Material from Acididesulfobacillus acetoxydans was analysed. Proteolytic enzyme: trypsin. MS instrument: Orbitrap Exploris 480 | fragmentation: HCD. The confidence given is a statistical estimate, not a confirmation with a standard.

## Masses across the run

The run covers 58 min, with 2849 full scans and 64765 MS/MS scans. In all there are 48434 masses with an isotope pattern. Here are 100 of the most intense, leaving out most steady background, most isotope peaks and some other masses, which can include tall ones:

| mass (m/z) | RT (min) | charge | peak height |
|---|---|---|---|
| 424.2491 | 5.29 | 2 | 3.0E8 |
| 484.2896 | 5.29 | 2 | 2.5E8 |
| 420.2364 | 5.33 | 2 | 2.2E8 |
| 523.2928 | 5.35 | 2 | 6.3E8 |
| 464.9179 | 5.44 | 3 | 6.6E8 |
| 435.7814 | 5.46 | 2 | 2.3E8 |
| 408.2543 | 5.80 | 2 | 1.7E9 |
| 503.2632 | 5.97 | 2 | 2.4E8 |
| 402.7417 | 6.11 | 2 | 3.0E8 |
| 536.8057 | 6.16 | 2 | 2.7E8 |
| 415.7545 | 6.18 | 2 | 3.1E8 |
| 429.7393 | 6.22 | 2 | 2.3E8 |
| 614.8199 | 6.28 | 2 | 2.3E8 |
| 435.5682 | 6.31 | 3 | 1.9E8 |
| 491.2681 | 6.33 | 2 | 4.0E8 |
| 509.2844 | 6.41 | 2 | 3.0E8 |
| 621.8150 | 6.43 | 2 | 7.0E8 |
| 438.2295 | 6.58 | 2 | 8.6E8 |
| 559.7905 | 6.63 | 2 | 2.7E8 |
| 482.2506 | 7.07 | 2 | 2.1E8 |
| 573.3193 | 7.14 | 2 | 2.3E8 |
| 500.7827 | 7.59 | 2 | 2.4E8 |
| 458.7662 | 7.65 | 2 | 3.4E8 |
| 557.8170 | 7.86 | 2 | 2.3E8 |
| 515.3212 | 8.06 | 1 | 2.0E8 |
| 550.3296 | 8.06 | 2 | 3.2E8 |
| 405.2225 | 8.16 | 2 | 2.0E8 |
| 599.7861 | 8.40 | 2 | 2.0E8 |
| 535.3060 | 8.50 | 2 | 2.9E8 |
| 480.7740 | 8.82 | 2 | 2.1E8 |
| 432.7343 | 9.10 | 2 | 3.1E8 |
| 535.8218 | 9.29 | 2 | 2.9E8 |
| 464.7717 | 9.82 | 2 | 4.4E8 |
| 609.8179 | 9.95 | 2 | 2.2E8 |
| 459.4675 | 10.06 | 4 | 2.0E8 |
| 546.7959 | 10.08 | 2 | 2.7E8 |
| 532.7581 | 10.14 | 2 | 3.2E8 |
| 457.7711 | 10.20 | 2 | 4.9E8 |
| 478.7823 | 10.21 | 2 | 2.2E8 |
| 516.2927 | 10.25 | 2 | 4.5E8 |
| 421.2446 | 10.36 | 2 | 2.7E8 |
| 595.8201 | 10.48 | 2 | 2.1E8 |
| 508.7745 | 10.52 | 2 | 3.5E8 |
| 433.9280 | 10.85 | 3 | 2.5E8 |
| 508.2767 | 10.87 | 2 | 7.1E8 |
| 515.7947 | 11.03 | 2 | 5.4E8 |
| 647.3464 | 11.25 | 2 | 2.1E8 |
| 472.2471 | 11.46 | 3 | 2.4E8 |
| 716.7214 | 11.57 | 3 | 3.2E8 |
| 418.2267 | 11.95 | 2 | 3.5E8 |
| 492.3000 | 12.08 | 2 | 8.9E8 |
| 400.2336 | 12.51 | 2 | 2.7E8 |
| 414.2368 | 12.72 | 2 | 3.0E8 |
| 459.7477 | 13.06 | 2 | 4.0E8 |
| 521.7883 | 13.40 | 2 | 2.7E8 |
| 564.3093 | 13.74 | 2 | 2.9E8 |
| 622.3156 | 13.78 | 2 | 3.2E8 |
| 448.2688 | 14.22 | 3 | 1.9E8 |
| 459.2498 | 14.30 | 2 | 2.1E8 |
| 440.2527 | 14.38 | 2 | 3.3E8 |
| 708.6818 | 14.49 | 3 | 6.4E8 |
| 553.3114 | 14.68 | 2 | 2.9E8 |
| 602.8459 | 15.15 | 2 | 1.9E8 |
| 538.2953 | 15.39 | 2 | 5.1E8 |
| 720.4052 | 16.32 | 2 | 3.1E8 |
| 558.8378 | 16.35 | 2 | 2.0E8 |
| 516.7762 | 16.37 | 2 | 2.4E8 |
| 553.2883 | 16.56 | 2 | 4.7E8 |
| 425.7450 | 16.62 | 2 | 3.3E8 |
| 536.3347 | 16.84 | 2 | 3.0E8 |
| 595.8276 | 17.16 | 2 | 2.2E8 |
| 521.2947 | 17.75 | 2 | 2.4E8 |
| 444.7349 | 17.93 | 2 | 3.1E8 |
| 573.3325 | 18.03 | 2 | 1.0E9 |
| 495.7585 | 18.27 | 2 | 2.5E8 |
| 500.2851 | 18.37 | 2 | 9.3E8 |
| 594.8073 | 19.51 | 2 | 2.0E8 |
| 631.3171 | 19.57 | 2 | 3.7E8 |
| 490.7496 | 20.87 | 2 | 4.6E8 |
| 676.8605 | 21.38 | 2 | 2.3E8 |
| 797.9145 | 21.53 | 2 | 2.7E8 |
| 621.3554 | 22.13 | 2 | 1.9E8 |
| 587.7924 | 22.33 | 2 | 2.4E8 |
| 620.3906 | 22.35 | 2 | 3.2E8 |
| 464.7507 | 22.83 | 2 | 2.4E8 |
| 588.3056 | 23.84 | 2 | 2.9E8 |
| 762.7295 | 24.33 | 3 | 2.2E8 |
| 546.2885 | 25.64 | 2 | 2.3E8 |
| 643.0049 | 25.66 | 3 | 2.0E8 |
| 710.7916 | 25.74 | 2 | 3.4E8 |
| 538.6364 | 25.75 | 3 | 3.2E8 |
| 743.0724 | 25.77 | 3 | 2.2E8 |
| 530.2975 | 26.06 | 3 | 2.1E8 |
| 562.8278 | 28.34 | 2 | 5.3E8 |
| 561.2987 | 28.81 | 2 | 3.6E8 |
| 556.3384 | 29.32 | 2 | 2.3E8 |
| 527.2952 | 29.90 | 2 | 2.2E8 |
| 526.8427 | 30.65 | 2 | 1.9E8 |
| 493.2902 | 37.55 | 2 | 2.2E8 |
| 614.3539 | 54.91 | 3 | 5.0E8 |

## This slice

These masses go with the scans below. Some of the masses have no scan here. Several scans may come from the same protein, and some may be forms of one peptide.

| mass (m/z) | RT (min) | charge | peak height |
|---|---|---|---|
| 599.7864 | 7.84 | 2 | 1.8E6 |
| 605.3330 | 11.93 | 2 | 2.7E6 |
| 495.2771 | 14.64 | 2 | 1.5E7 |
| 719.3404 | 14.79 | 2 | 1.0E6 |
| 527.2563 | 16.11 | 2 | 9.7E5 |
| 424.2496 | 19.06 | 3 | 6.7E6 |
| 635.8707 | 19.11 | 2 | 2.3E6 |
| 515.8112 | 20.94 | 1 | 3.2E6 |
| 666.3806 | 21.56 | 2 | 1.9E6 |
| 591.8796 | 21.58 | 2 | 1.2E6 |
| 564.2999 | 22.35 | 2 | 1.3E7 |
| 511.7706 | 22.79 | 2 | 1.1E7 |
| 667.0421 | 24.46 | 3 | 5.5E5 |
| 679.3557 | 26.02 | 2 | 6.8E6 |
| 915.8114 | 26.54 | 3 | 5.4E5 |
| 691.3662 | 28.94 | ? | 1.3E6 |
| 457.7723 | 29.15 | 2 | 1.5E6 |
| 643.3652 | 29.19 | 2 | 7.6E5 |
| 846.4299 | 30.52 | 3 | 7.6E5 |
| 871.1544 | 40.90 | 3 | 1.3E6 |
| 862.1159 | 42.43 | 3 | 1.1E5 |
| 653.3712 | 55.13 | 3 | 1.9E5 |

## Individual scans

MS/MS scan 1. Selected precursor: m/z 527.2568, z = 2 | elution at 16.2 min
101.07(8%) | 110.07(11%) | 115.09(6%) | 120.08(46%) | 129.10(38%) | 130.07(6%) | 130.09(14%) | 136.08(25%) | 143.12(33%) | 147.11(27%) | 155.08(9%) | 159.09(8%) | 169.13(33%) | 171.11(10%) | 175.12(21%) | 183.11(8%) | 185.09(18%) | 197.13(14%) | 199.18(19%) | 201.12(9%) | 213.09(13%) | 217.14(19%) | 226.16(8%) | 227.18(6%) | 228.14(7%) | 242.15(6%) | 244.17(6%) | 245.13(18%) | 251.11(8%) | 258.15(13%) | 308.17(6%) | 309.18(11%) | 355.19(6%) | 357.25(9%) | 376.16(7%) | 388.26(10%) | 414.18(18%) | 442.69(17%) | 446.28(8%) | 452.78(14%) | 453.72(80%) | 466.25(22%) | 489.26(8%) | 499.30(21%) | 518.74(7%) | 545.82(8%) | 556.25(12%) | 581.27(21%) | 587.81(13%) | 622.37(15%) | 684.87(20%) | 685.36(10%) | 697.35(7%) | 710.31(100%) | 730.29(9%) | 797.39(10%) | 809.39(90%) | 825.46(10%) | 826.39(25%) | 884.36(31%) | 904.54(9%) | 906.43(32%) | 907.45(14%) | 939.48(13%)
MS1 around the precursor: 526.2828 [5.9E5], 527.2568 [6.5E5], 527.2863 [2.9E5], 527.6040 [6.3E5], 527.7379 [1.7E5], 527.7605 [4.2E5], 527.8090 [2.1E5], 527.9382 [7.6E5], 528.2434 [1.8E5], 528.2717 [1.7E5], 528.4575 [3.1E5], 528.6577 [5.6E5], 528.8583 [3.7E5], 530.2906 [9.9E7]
Fragment ions:
y1 +R 175.12
y3 +YQ 466.25
y4 +D 581.27
y5 +E 710.31
y6 +V 809.39
y7 +P 906.43
y7²⁺ 453.72
b2 +FP 245.13
a2 217.14
precursor-NH3²⁺ 518.74
int(PV-CO) 169.13
int(PV) 197.13
imm. Q 101.07
imm. F 120.08
imm. Y 136.08
Top hit: FPVEDYQR - firm, 99%
Protein: DNA recombination RmuC (DEACI_4032, A0A8S0WA76)

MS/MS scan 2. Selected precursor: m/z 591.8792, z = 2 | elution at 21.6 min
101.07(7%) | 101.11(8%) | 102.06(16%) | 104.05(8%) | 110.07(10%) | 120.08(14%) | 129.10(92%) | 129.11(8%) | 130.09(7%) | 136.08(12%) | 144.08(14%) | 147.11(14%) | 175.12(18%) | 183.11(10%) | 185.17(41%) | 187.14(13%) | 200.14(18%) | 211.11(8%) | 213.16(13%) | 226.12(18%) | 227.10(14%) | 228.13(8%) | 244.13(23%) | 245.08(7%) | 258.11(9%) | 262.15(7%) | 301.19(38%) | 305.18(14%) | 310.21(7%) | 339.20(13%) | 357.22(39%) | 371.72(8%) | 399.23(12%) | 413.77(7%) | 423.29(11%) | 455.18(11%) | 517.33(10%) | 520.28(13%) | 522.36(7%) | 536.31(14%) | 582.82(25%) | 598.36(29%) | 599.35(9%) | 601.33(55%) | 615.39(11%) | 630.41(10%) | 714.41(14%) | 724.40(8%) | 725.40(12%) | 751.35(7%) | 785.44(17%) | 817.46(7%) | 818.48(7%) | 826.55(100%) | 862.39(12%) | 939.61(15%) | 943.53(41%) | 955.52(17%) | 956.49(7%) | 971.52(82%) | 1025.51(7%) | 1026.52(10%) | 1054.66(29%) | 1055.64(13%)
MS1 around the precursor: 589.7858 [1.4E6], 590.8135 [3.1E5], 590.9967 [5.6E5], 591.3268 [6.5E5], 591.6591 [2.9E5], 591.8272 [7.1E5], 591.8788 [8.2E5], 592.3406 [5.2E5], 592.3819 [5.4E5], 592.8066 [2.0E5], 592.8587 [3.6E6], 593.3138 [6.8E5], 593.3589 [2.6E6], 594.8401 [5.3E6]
Fragment ions:
y1 +K 147.11
y3 +SA 305.18
y5 +LV 517.33
y6 +L 630.41
y8 +PV 826.55
y8²⁺ 413.77
y9 +I 939.61
y10 +D 1054.66
b2 +KD 244.13
b3 +I 357.22
y1-H2O 129.10
y1-NH3 130.09
y2-H2O 200.14
b2-H2O 226.12
b2-NH3 227.10
b3-H2O 339.20
b5-NH3 536.31
a1 101.11
int(IPV) 310.21
int(IPVL) 423.29
int(PVLLV) 522.36
Top hit: KDIPVLLVSAK - firm, 99%
Protein: Stage 0 sporulation protein A homolog (DEACI_0904, A0A8S0WEL8)

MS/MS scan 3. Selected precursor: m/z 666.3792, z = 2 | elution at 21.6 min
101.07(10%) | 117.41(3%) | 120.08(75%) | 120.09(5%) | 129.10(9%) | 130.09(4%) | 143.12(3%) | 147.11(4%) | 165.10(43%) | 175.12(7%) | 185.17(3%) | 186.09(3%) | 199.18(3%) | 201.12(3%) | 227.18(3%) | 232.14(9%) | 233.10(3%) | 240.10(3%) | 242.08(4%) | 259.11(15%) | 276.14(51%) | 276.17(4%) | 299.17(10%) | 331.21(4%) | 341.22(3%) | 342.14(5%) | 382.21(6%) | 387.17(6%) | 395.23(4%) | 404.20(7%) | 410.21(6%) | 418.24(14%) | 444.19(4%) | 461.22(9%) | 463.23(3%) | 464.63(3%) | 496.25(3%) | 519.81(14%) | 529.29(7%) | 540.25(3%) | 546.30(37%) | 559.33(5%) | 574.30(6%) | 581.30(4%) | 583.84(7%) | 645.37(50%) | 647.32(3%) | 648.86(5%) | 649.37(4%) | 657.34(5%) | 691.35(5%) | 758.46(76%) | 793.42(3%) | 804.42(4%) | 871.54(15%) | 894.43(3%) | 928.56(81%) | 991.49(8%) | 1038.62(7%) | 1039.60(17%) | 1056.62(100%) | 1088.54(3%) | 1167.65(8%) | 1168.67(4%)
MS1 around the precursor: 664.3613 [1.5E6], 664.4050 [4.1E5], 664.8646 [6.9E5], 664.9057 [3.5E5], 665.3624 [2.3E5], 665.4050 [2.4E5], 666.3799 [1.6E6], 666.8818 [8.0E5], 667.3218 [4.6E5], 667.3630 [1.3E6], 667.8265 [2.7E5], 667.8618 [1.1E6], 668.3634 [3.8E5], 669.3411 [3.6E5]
Fragment ions:
y1 +R 175.12
y2 +G 232.14
y3 +V 331.21
y4 +S 418.24
y5 +Q 546.30
y6 +V 645.37
y7 +I 758.46
y8 +I 871.54
y9 +G 928.56
y10 +Q 1056.62
b2 +FQ 276.14
b3 +Q 404.20
b4 +G 461.22
b5 +I 574.30
y10-NH3 1039.60
y10-H2O²⁺ 519.81
y11-NH3 1167.65
y11-H2O²⁺ 583.84
b2-NH3 259.11
b3-NH3 387.17
b4-NH3 444.19
int(QG) 186.09
int(II-CO) 199.18
int(II) 227.18
int(QGI) 299.17
imm. Q 101.07
imm. F 120.08
Top hit: FQQGIIVQSVGR - firm, 99%
Protein: Predicted metal-binding protein (DEACI_0861, A0A8S0W6X1)

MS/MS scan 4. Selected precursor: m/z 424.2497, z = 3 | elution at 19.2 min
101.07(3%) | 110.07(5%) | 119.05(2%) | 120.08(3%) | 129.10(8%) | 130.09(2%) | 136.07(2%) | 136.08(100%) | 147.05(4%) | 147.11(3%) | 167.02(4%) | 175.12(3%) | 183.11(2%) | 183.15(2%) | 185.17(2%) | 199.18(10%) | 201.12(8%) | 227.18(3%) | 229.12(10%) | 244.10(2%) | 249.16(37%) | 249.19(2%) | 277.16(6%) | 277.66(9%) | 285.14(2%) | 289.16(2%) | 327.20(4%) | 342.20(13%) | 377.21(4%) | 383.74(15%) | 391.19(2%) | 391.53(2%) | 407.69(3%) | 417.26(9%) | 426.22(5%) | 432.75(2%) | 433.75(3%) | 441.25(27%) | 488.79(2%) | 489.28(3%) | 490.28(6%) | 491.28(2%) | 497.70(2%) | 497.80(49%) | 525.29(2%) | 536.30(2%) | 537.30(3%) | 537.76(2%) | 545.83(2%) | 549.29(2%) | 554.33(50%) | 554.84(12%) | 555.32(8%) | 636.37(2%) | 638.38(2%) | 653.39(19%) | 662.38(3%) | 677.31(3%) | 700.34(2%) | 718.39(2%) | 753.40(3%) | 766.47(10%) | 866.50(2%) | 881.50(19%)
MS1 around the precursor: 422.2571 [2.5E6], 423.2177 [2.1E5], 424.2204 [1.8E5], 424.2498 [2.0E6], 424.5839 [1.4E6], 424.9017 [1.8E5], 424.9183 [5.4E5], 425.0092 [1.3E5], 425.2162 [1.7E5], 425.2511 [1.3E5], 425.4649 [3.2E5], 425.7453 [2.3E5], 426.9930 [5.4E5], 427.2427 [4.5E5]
Fragment ions:
y1 +K 147.11
y3 +NR 417.26
y4 +H 554.33
y4²⁺ 277.66
y5 +V 653.39
y5²⁺ 327.20
y6 +L 766.47
y6²⁺ 383.74
y7 +D 881.50
y7²⁺ 441.25
y8²⁺ +I 497.80
b2 +YL 277.16
y1-H2O 129.10
y1-NH3 130.09
y4-H2O 536.30
y4-NH3 537.30
y5-NH3 636.37
y7-NH3²⁺ 432.75
y8-H2O²⁺ 488.79
y8-NH3²⁺ 489.28
y9-NH3²⁺ 545.83
a2 249.16
int(LI-CO) 199.18
int(ID-CO) 201.12
int(LI) 227.18
int(ID) 229.12
int(LID) 342.20
imm. H 110.07
imm. Y 136.08
Top hit: YLIDLVHNRK - firm, 99%
Protein: HTH-type transcriptional regulator CysL (DEACI_0679, A0A8S0X3E7)

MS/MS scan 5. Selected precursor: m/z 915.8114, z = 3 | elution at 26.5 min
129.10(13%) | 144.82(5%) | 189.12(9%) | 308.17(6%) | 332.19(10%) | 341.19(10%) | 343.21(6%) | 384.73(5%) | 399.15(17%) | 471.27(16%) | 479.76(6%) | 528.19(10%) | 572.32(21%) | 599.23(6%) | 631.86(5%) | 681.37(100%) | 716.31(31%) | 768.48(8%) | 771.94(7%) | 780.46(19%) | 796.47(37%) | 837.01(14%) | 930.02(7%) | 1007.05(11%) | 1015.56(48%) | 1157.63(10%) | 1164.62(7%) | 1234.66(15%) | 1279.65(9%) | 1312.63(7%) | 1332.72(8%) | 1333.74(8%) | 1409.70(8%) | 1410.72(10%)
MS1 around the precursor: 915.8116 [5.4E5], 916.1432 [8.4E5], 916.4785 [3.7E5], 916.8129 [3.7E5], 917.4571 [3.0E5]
Fragment ions:
y2 +AV 189.12
y7 716.31
b7 796.47
b13 1332.72
b15²⁺ +KV 780.46
b16²⁺ +I 837.01
b18²⁺ +GE 930.02
b20²⁺ +GN 1015.56
b15-NH3²⁺ 771.94
b20-NH3²⁺ 1007.05
a7 768.48
int(PGED) 399.15
int(PGEDEA) 599.23
Top hit: LRGVEQLPPAEAAKVIGEGNPGEDEAV - good, 90%
Protein: DNA recombination RmuC (DEACI_4032, A0A8S0WA76)

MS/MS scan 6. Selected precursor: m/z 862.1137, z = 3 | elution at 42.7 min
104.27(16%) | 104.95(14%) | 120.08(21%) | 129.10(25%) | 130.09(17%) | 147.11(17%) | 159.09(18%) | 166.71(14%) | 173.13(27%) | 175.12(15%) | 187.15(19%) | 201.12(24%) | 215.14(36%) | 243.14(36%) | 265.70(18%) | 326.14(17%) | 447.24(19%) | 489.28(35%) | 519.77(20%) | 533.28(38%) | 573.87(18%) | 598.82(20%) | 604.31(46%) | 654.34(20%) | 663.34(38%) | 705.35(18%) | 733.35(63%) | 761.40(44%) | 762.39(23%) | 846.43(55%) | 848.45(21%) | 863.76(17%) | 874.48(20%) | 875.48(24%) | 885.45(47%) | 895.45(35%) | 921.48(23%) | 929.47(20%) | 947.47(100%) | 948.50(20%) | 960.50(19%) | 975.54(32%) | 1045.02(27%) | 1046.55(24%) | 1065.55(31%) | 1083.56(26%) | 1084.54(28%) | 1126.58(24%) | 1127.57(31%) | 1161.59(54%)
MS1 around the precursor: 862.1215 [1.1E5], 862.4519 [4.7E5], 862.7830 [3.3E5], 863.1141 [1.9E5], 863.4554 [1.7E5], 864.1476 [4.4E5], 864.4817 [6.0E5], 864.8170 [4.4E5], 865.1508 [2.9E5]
Fragment ions: none
Top hit: no confident match

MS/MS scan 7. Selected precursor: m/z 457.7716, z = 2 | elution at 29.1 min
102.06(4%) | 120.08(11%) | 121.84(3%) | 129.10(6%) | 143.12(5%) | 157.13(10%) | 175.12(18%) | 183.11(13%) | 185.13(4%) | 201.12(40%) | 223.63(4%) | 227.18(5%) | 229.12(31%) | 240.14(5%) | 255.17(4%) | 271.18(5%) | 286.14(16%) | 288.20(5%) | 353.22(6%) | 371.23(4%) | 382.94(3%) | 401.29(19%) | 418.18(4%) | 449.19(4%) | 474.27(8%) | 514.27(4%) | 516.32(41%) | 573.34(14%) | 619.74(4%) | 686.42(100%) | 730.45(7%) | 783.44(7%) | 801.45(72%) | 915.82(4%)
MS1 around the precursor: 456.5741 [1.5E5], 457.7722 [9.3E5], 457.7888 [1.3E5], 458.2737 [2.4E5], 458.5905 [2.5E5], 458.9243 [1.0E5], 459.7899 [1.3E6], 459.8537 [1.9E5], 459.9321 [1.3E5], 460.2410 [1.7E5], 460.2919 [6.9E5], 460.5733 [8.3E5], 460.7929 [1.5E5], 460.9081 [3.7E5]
Fragment ions:
y1 +R 175.12
y2 +L 288.20
y3 +I 401.29
y4 +D 516.32
y6 +GL 686.42
y7 +D 801.45
b2 +LD 229.12
b3 +G 286.14
y2-NH3 271.18
y7-H2O 783.44
a2 201.12
int(IL) 227.18
Top hit: LDGLDILR - firm, 99%
Protein: Stage 0 sporulation protein A homolog (DEACI_0904, A0A8S0WEL8)

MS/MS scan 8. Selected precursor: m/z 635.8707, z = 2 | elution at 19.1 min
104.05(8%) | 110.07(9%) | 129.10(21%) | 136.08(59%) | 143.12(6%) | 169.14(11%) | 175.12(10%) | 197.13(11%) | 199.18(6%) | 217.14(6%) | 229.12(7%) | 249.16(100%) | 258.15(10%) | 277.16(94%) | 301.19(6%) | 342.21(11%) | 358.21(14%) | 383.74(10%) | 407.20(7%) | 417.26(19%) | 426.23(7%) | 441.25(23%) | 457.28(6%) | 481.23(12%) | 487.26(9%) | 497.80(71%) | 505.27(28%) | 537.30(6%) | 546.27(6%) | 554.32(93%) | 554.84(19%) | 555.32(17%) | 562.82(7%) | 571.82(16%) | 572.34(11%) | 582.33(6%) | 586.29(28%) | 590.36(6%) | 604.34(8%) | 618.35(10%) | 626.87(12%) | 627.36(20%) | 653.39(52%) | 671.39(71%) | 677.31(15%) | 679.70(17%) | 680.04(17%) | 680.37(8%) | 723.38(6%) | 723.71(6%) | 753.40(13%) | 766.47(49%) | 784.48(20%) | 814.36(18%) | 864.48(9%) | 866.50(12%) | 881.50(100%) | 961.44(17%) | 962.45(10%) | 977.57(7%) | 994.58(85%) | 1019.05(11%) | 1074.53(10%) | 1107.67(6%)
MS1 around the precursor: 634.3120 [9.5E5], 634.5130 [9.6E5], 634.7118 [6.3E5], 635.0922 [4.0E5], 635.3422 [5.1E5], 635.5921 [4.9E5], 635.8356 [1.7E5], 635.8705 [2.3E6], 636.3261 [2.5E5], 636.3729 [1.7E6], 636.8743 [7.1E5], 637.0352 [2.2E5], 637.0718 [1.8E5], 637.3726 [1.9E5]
The same neutral mass as scan 4, in a different charge state and at about the same time. The peaks in common include that scan's y3, y4, y5, y6, y6²⁺, y7, y7²⁺ and y8²⁺.
Fragment ions:
y3 +NRK 417.26
y4 +H 554.32
y5 +V 653.39
y6 +L 766.47
y6²⁺ 383.74
y7 +D 881.50
y7²⁺ 441.25
y8 +I 994.58
y8²⁺ 497.80
y9 +L 1107.67
b2 +YL 277.16
b4 +ID 505.27
b5 +L 618.35
b9²⁺ 562.82
y1-H2O 129.10
y7-NH3 864.48
y8-NH3 977.57
b4-H2O 487.26
a2 249.16
a5 590.36
precursor-H2O²⁺ 626.87
precursor-NH3²⁺ 627.36
int(ID) 229.12
int(LID) 342.21
imm. H 110.07
imm. Y 136.08
Top hit: YLIDLVHNRK - firm, 99%
Protein: HTH-type transcriptional regulator CysL (DEACI_0679, A0A8S0X3E7)

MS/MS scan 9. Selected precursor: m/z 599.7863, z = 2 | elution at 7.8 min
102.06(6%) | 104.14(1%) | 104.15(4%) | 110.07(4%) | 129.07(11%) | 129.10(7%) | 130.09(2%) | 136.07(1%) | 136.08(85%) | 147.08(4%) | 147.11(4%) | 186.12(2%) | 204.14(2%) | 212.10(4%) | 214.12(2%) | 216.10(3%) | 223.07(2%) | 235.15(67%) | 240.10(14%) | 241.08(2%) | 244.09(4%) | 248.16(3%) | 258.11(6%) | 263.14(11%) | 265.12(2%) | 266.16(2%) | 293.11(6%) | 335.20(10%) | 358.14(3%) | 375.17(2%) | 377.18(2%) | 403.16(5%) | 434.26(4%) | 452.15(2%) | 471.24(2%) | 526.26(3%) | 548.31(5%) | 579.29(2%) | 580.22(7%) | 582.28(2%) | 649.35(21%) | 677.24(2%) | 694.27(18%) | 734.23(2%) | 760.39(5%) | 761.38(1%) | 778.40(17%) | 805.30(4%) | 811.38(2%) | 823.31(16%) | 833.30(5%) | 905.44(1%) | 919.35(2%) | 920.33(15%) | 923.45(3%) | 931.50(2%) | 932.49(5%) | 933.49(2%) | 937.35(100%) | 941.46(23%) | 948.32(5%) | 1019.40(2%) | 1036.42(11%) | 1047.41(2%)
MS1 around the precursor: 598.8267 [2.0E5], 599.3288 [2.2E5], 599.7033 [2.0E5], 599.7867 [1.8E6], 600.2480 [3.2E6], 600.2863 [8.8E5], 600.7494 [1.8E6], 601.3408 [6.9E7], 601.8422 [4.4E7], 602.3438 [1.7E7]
Fragment ions:
y1 +K 147.11
y2 +T 248.16
y3 +S 335.20
y4 +V 434.26
y5 +N 548.31
y6 +T 649.35
y7 +E 778.40
y8 +Y 941.46
y8²⁺ 471.24
b2 +EQ 258.11
y1-H2O 129.10
y1-NH3 130.09
y7-H2O 760.39
y8-H2O 923.45
y9-H2O²⁺ 526.26
b2-H2O 240.10
b2-NH3 241.08
b3-H2O 403.16
a1 102.06
imm. Y 136.08
Top hit: EQYETNVSTK - firm, 99%
Protein: DNA recombination RmuC (DEACI_4032, A0A8S0WA76)

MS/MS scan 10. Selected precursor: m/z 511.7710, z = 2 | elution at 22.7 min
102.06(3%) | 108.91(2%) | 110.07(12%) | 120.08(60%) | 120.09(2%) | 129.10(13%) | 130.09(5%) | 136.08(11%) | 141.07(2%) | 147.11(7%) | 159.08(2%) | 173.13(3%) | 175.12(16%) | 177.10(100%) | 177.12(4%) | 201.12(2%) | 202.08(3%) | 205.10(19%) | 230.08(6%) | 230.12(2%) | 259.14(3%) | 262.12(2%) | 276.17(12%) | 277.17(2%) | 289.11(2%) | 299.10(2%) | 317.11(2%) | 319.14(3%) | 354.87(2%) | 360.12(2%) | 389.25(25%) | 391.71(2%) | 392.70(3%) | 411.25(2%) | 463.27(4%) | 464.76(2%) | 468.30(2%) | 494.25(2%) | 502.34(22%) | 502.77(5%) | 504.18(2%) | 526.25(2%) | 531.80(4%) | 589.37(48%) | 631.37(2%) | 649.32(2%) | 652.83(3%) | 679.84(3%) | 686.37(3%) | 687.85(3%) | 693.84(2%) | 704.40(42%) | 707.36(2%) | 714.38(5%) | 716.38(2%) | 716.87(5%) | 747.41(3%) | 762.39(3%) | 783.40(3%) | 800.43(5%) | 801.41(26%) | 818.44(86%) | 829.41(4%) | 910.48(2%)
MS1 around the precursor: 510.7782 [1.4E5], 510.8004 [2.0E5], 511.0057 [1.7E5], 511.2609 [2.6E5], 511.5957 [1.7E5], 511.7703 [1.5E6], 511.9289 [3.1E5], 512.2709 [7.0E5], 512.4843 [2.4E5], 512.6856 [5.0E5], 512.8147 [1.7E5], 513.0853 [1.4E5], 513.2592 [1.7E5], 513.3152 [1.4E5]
Fragment ions:
y1 +R 175.12
y2 +T 276.17
y3 +L 389.25
y4 +L 502.34
y5 +S 589.37
y6 +D 704.40
y7 +N 818.44
b2 +GF 205.10
b3 +N 319.14
y2-NH3 259.14
y7-H2O 800.43
y7-NH3 801.41
a2 177.10
precursor-H2O²⁺ 502.77
int(SL-CO) 173.13
int(SL) 201.12
int(ND-CO) 202.08
int(ND) 230.08
int(FN) 262.12
int(NDS-H2O) 299.10
int(NDS) 317.11
imm. F 120.08
Top hit: GFNDSLLTR - firm, 99%
Protein: DNA recombination RmuC (DEACI_4032, A0A8S0WA76)

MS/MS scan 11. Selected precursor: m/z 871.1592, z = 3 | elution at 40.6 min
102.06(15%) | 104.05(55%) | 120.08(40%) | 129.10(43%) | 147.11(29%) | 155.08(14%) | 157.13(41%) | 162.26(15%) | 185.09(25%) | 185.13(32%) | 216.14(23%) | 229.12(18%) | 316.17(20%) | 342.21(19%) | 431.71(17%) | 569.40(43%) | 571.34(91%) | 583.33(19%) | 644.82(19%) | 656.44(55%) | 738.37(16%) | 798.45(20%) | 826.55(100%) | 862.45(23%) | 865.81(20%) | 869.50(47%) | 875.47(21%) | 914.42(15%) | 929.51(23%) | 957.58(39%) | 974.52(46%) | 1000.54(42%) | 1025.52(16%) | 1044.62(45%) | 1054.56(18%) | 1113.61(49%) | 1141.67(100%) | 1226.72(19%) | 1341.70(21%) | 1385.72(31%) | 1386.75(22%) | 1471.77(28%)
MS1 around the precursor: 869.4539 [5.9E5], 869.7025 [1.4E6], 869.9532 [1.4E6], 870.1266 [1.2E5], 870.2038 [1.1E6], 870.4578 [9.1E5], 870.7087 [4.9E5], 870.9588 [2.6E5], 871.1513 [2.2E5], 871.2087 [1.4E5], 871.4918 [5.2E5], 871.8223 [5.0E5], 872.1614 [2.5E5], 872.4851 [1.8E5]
Fragment ions:
y1 +K 147.11
y5 569.40
y6 +S 656.44
y8 +GL 826.55
y9 +M 957.58
y10 +S 1044.62
y11 +P 1141.67
y11²⁺ 571.34
y13 +DE 1385.72
b2 +AL 185.13
b3 +M 316.17
b8 869.50
b9 +M 1000.54
b10 +L 1113.61
b11 +L 1226.72
b12 +D 1341.70
y1-H2O 129.10
a2 157.13
int(PS) 185.09
int(SK) 216.14
int(LD) 229.12
int(PQLML) 583.33
imm. E 102.06
imm. M 104.05
Top hit: ALMSKPQLMLLDEPSMGLSPLLVK - good, 90%
Protein: ABC transporter (DEACI_0431, A0A8S0WE29)

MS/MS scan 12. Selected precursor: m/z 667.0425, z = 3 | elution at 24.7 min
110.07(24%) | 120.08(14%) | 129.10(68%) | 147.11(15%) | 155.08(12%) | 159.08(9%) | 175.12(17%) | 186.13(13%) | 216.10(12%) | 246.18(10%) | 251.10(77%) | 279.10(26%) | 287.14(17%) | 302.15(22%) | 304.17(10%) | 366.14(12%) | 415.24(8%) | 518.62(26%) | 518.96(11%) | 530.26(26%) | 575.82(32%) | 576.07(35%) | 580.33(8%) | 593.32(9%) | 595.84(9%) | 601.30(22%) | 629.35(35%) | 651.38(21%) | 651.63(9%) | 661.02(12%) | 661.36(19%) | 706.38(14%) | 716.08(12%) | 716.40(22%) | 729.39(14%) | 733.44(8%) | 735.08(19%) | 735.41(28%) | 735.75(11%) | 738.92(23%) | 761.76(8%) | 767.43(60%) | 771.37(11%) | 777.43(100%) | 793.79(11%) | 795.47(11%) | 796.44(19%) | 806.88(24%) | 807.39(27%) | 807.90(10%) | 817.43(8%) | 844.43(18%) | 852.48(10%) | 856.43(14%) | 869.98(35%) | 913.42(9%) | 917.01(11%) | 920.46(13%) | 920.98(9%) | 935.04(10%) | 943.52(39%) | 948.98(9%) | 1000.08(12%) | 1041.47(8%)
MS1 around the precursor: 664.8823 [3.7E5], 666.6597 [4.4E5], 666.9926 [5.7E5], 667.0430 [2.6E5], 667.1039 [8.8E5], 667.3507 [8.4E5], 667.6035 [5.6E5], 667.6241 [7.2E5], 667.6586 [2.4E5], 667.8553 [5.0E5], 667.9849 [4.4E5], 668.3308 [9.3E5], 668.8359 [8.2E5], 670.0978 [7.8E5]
Fragment ions:
y1 +K 147.11
y12²⁺ 733.44
y16²⁺ 943.52
y1-H2O 129.10
y6-H2O 735.41
precursor-H2O³⁺ 661.02
precursor-NH3³⁺ 661.36
imm. H 110.07
imm. F 120.08
Top hit: LGESFKLVSERLEQVHK - tentative, 60%
Protein: DNA recombination RmuC (DEACI_4032, A0A8S0WA76), if the peptide is right

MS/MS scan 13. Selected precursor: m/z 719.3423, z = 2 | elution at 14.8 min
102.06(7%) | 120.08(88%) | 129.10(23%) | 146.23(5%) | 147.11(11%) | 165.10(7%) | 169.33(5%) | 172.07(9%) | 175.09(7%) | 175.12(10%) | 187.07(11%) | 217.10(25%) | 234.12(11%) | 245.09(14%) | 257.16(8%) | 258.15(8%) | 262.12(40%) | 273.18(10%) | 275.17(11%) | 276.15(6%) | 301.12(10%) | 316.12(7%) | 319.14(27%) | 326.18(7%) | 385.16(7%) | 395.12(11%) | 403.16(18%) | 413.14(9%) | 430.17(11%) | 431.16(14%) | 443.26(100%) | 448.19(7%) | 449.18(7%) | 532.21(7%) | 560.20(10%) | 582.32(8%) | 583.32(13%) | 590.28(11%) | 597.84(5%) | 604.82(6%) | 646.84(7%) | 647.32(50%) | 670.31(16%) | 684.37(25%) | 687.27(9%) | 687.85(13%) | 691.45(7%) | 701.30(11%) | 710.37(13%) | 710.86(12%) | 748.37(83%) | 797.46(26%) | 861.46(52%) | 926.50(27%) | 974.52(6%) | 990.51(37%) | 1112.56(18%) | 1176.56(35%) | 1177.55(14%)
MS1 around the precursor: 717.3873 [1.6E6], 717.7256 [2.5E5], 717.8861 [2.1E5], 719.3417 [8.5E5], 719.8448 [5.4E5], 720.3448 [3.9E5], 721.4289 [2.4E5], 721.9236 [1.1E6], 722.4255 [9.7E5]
Fragment ions:
y1 +K 147.11
y2 +Q 275.17
y4 +PA 443.26
y6 +GM[Oxidation] 647.32
y7 +T 748.37
y8 +L 861.46
y9 +E 990.51
y11 +GE 1176.56
b2 +FN 262.12
b3 +G 319.14
b4 +E 448.19
y1-H2O 129.10
y2-H2O 257.16
y2-NH3 258.15
y6-CH4SO 583.32
y7-CH4SO 684.37
y8-CH4SO 797.46
y9-CH4SO 926.50
b2-NH3 245.09
b4-NH3 431.16
b5-NH3 560.20
a2 234.12
int(NG) 172.07
int(GE) 187.07
int(GEE) 316.12
imm. E 102.06
imm. F 120.08
Top hit: FNGEELTGM[Oxidation]PAQK - firm, 99%
Protein: ABC transporter (DEACI_0431, A0A8S0WE29)

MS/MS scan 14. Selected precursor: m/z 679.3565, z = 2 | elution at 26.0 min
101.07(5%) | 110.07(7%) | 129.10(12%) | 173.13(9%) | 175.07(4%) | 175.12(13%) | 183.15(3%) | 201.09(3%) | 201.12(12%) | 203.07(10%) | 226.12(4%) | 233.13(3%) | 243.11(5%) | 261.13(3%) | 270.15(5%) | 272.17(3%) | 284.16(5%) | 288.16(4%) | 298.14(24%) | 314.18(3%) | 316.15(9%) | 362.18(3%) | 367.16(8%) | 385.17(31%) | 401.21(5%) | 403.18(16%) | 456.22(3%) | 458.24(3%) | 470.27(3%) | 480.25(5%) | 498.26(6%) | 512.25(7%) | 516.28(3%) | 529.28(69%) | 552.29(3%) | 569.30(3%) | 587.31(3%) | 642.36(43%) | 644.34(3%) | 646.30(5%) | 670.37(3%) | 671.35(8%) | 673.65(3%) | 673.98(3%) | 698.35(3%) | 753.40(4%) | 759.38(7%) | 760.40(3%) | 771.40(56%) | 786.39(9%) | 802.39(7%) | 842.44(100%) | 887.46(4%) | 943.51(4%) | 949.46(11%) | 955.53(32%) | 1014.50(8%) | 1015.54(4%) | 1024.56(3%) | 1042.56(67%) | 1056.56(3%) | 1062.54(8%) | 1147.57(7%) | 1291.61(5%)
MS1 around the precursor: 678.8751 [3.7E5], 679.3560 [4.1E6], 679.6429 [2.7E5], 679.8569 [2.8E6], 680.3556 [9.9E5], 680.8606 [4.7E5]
Fragment ions:
y1 +R 175.12
y4 +PQE 529.28
y5 +L 642.36
y6 +E 771.40
y7 +A 842.44
y8 +L 955.53
y9 +S 1042.56
b2 +DS 203.07
b3 +I 316.15
b4 +S 403.18
b6 +LA 587.31
y4-NH3 512.25
b3-H2O 298.14
b4-H2O 385.17
b5-H2O 498.26
a2 175.07
a3 288.16
int(SI-CO) 173.13
int(AE) 201.09
int(SI) 201.12
int(PQ) 226.12
int(SLAE) 401.21
imm. Q 101.07
Top hit: DSISLAELPQER - firm, 99%
Protein: HTH-type transcriptional regulator CysL (DEACI_0679, A0A8S0X3E7)

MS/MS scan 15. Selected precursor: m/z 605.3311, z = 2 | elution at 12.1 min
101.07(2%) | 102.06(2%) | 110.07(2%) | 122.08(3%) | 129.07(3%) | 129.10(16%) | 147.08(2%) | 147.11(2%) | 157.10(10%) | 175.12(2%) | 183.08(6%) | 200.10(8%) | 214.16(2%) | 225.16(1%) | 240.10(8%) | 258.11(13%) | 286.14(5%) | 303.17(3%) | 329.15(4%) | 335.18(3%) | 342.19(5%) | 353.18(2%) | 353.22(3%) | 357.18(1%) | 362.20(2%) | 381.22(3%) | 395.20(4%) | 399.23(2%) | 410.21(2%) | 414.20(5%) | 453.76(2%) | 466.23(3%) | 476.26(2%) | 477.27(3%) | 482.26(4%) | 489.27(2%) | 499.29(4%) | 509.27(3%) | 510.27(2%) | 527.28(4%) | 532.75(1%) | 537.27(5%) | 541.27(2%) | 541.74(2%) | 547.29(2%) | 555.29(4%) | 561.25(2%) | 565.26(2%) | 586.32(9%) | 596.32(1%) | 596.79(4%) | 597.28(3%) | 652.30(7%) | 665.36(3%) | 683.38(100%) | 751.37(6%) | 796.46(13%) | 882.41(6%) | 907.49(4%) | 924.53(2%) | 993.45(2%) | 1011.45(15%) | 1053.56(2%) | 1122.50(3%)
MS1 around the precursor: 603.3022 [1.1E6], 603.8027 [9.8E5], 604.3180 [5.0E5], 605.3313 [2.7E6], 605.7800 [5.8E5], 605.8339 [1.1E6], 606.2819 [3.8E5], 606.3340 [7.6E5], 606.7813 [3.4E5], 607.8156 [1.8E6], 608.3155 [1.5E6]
Fragment ions:
y1 +K 147.11
y5 489.27
y6 +P 586.32
y7 +P 683.38
y7²⁺ 342.19
y8 +L 796.46
y9 +Q 924.53
y10 +E 1053.56
b2 +GV 157.10
b3 +E 286.14
b4 +Q 414.20
b5 +L 527.28
y7-H2O 665.36
y9-NH3 907.49
y9-H2O²⁺ 453.76
b5-H2O 509.27
a2 129.10
a5 499.29
precursor-H2O²⁺ 596.32
int(EQ-H2O) 240.10
int(EQ) 258.11
int(VEQ) 357.18
int(PPAE) 395.20
int(PPAEA) 466.23
int(PPAEAA) 537.27
imm. Q 101.07
imm. E 102.06
Top hit: GVEQLPPAEAAK - firm, 99%
Protein: DNA recombination RmuC (DEACI_4032, A0A8S0WA76)
Apparently also in the isolation window: AQEMVSTEMGK, 2+, precursor 605.78. Ions: b2 200.10, b3 329.15, y3 335.18, y5 565.26, y6 652.30, y7 751.37, y8 882.41, y9 1011.45

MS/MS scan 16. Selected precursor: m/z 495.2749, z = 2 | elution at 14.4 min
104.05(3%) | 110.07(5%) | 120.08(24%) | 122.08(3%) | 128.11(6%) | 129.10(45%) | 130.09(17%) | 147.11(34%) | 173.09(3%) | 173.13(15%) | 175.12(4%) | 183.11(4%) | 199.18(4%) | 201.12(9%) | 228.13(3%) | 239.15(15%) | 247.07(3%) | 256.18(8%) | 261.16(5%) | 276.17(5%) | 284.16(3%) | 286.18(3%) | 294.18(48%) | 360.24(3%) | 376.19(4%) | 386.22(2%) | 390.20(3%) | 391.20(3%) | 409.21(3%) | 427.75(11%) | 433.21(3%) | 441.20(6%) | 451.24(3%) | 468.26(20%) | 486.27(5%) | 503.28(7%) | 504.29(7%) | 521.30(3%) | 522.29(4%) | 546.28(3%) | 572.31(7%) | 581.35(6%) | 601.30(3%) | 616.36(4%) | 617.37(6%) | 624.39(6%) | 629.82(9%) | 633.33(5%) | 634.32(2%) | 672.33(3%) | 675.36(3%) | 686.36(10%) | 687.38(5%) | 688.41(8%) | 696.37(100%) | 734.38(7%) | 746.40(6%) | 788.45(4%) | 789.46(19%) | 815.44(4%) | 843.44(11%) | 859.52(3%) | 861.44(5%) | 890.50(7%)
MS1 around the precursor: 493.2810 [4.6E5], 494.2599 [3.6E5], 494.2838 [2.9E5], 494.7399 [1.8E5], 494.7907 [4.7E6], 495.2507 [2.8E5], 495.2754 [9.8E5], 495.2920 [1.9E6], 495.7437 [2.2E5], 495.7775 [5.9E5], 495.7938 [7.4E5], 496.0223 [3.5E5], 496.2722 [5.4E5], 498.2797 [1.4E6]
Fragment ions:
y1 +K 147.11
y2 +F 294.18
y3 +D 409.21
y4 +I 522.29
y6 +PD 734.38
b2 +VR 256.18
b4 +PD 468.26
b5 +I 581.35
b6 +D 696.37
b7 +F 843.44
y1-H2O 129.10
y1-NH3 130.09
y2-H2O 276.17
y3-H2O 391.20
y4-H2O 504.29
b2-NH3 239.15
a7 815.44
precursor-H2O²⁺ 486.27
int(PDID) 441.20
imm. F 120.08
Top hit: VRPDIDFK - firm, 99%
Protein: HTH-type transcriptional regulator CysL (DEACI_0679, A0A8S0X3E7)

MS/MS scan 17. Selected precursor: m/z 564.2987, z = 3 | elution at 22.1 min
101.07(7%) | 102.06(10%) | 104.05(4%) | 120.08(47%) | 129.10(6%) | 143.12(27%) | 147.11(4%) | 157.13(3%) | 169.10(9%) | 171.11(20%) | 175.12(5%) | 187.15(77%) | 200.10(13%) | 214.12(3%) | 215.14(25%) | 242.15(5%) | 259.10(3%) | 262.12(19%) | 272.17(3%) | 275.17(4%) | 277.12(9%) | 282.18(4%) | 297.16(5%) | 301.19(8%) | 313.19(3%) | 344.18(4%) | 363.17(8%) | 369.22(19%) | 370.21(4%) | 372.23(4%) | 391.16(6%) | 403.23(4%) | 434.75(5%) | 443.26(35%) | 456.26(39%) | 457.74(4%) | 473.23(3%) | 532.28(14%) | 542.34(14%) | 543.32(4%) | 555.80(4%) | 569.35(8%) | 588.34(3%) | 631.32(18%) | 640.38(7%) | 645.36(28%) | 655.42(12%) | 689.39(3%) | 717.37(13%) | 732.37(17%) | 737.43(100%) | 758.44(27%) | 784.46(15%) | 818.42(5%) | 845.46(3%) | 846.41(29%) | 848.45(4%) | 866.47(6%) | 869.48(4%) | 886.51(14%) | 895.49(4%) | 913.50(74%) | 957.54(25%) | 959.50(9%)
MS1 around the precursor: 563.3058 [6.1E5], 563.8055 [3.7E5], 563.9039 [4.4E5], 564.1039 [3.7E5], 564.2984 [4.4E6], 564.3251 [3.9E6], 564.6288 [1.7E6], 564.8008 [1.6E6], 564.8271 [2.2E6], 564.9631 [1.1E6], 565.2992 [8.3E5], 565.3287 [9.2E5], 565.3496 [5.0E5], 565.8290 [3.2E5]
Compared with scan 13, this peptide measures about 253.20 Da heavier. Recurring here: that scan's y1, y2 and y4.
Fragment ions:
y1 +K 147.11
y2 +Q 275.17
y4 +PA 443.26
y6 +GM 631.32
y7 +T 732.37
y8 +L 845.46
b6 717.37
b7 +E 846.41
b8 +L 959.50
y1-H2O 129.10
a7 818.42
imm. Q 101.07
imm. E 102.06
imm. M 104.05
imm. F 120.08
Top hit: IRFNGEELTGMPAQK - good, 90%
Protein: ABC transporter (DEACI_0431, A0A8S0WE29)
Apparently also in the isolation window: GGFEPALPSPR, 2+, precursor 564.30. Ions: y1 175.12, b3 262.12, y2 272.17, b4 391.16, y4 456.26, y5 569.35, y6 640.38, y7 737.43, y8 866.47

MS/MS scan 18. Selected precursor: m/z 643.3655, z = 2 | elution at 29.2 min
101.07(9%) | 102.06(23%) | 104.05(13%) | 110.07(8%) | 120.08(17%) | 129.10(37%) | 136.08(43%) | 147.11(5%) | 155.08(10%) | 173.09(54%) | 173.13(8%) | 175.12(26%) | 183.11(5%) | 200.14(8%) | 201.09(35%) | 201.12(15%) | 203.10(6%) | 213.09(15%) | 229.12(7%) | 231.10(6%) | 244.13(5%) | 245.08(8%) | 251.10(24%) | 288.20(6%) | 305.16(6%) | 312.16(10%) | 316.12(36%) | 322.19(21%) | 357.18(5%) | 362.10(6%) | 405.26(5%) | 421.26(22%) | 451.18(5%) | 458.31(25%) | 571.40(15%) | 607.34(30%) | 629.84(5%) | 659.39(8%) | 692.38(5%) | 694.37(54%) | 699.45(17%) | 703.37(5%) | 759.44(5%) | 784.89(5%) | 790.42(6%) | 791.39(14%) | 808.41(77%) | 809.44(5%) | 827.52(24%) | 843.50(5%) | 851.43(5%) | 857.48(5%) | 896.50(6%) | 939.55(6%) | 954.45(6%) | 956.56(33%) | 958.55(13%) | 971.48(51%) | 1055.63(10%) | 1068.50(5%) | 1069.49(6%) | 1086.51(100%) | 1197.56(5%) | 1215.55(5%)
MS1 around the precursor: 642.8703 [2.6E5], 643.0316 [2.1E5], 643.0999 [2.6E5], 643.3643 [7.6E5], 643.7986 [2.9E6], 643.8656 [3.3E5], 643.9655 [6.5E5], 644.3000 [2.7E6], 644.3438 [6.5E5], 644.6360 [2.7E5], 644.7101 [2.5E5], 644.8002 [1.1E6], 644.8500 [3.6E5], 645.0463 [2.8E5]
Fragment ions:
y1 +R 175.12
y2 +L 288.20
y4 +GL 458.31
y5 +L 571.40
y6 +Q 699.45
y7 +Q 827.52
y8 +E 956.56
y9 +V 1055.63
b2 +ET 231.10
b2-H2O 213.09
b3-H2O 312.16
a1 102.06
a2 203.10
int(VEQ) 357.18
imm. Q 101.07
Top hit: ETVEQQLGLLR - firm, 99%
Protein: DNA recombination RmuC (DEACI_4032, A0A8S0WA76)
Apparently also in the isolation window: AEDYNSWVFR, 2+, precursor 643.80. Ions: b2 201.09, b3 316.12, y2 322.19, y3 421.26, y4 607.34, y5 694.37, y6 808.41, y7 971.48, y8 1086.51, y9 1215.55

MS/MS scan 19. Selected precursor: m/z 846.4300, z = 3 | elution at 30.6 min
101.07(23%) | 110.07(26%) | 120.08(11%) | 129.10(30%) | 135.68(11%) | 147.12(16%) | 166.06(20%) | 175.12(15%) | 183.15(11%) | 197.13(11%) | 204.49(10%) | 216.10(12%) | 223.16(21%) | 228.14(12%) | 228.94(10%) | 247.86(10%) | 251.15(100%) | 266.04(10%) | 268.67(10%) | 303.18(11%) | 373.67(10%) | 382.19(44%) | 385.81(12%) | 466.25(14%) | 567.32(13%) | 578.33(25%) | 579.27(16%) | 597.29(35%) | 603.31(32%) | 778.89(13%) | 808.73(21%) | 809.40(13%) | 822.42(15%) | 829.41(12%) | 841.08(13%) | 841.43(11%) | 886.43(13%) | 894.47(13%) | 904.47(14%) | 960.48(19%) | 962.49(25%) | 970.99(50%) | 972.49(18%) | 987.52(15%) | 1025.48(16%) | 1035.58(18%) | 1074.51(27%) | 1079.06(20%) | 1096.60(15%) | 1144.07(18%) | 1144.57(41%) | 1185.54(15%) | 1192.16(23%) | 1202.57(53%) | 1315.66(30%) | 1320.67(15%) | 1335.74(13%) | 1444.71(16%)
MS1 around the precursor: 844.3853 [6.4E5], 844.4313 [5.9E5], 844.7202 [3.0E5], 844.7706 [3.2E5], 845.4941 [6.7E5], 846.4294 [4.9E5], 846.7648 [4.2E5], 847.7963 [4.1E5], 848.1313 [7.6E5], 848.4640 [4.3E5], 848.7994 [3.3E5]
Fragment ions:
y1 +R 175.12
y3 +GA 303.18
y4 +Y 466.25
y5 +H 603.31
y8 +LED 960.48
y9 +N 1074.51
y10 +Q 1202.57
y11 +I 1315.66
y13²⁺ +LQ 778.89
y14²⁺ +S 822.42
y17²⁺ +PSI 970.99
y20²⁺ +MSQ 1144.07
y21³⁺ +H 808.73
b2 +LH 251.15
b3 +M 382.19
b5 +SQ 597.29
b8 +PSI 894.47
b12 1335.74
y10-NH3 1185.54
y17-NH3²⁺ 962.49
b5-H2O 579.27
a2 223.16
int(SQ) 216.10
int(NL) 228.14
imm. Q 101.07
imm. H 110.07
y20²⁺ isotope 1144.57
Top hit: LHMSQPSISLQIQNLEDHYGAR - firm, 99%
Protein: HTH-type transcriptional regulator CysL (DEACI_0679, A0A8S0X3E7)

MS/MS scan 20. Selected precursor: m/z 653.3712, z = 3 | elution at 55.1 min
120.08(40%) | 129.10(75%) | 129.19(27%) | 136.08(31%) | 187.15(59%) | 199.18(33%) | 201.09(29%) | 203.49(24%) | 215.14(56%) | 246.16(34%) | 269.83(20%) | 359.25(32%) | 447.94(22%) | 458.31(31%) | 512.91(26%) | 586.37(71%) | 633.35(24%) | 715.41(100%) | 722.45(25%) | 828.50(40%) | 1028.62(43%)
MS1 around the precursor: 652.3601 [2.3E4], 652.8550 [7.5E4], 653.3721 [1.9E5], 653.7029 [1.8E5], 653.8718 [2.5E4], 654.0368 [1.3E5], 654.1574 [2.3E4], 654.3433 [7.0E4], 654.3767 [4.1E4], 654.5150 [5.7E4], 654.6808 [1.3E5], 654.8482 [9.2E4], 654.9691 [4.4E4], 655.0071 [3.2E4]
Fragment ions:
y2 +AR 246.16
y3 +L 359.25
y4 +V 458.31
y5 +Q 586.37
y6 +E 715.41
y7 +L 828.50
y9 +SL 1028.62
imm. F 120.08
Top hit: GNFGEIQLASLLEQVLAR - good, 90%
Protein: DNA recombination RmuC (DEACI_4032, A0A8S0WA76)

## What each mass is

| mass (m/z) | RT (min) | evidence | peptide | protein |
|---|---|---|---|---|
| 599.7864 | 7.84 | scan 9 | EQYETNVSTK | DNA recombination RmuC (A0A8S0WA76) |
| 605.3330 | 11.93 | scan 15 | GVEQLPPAEAAK | DNA recombination RmuC (A0A8S0WA76) |
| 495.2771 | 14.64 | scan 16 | VRPDIDFK | HTH-type transcriptional regulator CysL (A0A8S0X3E7) |
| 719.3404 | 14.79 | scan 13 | FNGEELTGM[Oxidation]PAQK | ABC transporter (A0A8S0WE29) |
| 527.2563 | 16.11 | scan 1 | FPVEDYQR | DNA recombination RmuC (A0A8S0WA76) |
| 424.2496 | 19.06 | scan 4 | YLIDLVHNRK | HTH-type transcriptional regulator CysL (A0A8S0X3E7) |
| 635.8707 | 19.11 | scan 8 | YLIDLVHNRK | HTH-type transcriptional regulator CysL (A0A8S0X3E7) |
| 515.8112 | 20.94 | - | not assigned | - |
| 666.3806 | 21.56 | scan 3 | FQQGIIVQSVGR | Predicted metal-binding protein (A0A8S0W6X1) |
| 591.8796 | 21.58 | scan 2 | KDIPVLLVSAK | Stage 0 sporulation protein A homolog (A0A8S0WEL8) |
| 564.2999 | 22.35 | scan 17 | IRFNGEELTGMPAQK | ABC transporter (A0A8S0WE29) |
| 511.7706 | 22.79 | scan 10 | GFNDSLLTR | DNA recombination RmuC (A0A8S0WA76) |
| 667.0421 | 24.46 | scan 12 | LGESFKLVSERLEQVHK (uncertain) | DNA recombination RmuC (A0A8S0WA76), if the peptide is right |
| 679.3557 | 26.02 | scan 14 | DSISLAELPQER | HTH-type transcriptional regulator CysL (A0A8S0X3E7) |
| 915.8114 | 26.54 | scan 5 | LRGVEQLPPAEAAKVIGEGNPGEDEAV | DNA recombination RmuC (A0A8S0WA76) |
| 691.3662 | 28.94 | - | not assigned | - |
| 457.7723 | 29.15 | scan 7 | LDGLDILR | Stage 0 sporulation protein A homolog (A0A8S0WEL8) |
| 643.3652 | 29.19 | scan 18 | ETVEQQLGLLR | DNA recombination RmuC (A0A8S0WA76) |
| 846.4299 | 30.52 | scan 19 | LHMSQPSISLQIQNLEDHYGAR | HTH-type transcriptional regulator CysL (A0A8S0X3E7) |
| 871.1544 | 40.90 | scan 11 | ALMSKPQLMLLDEPSMGLSPLLVK | ABC transporter (A0A8S0WE29) |
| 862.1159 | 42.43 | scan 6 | not assigned | - |
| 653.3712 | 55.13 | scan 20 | GNFGEIQLASLLEQVLAR | DNA recombination RmuC (A0A8S0WA76) |

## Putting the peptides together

- Scans 1, 5, 9, 10, 15, 18 and 20: 7 peptides of DNA recombination RmuC (DEACI_4032, A0A8S0WA76). These scans cover residues 66-74, 109-119, 187-214, 246-253 and 404-430 of its 430 residues. Scan 12 may belong here too.
- Scans 2 and 7: 2 peptides of Stage 0 sporulation protein A homolog (DEACI_0904, A0A8S0WEL8). These scans cover residues 58-65 and 71-81 of its 232 residues.
- Scans 4, 8, 14, 16 and 19: 4 peptides of HTH-type transcriptional regulator CysL (DEACI_0679, A0A8S0X3E7). These scans cover residues 25-46, 116-123, 180-191 and 288-297 of its 318 residues.
- Scans 11, 13 and 17: 3 peptides of ABC transporter (DEACI_0431, A0A8S0WE29). These scans cover residues 58-72 and 148-171 of its 234 residues.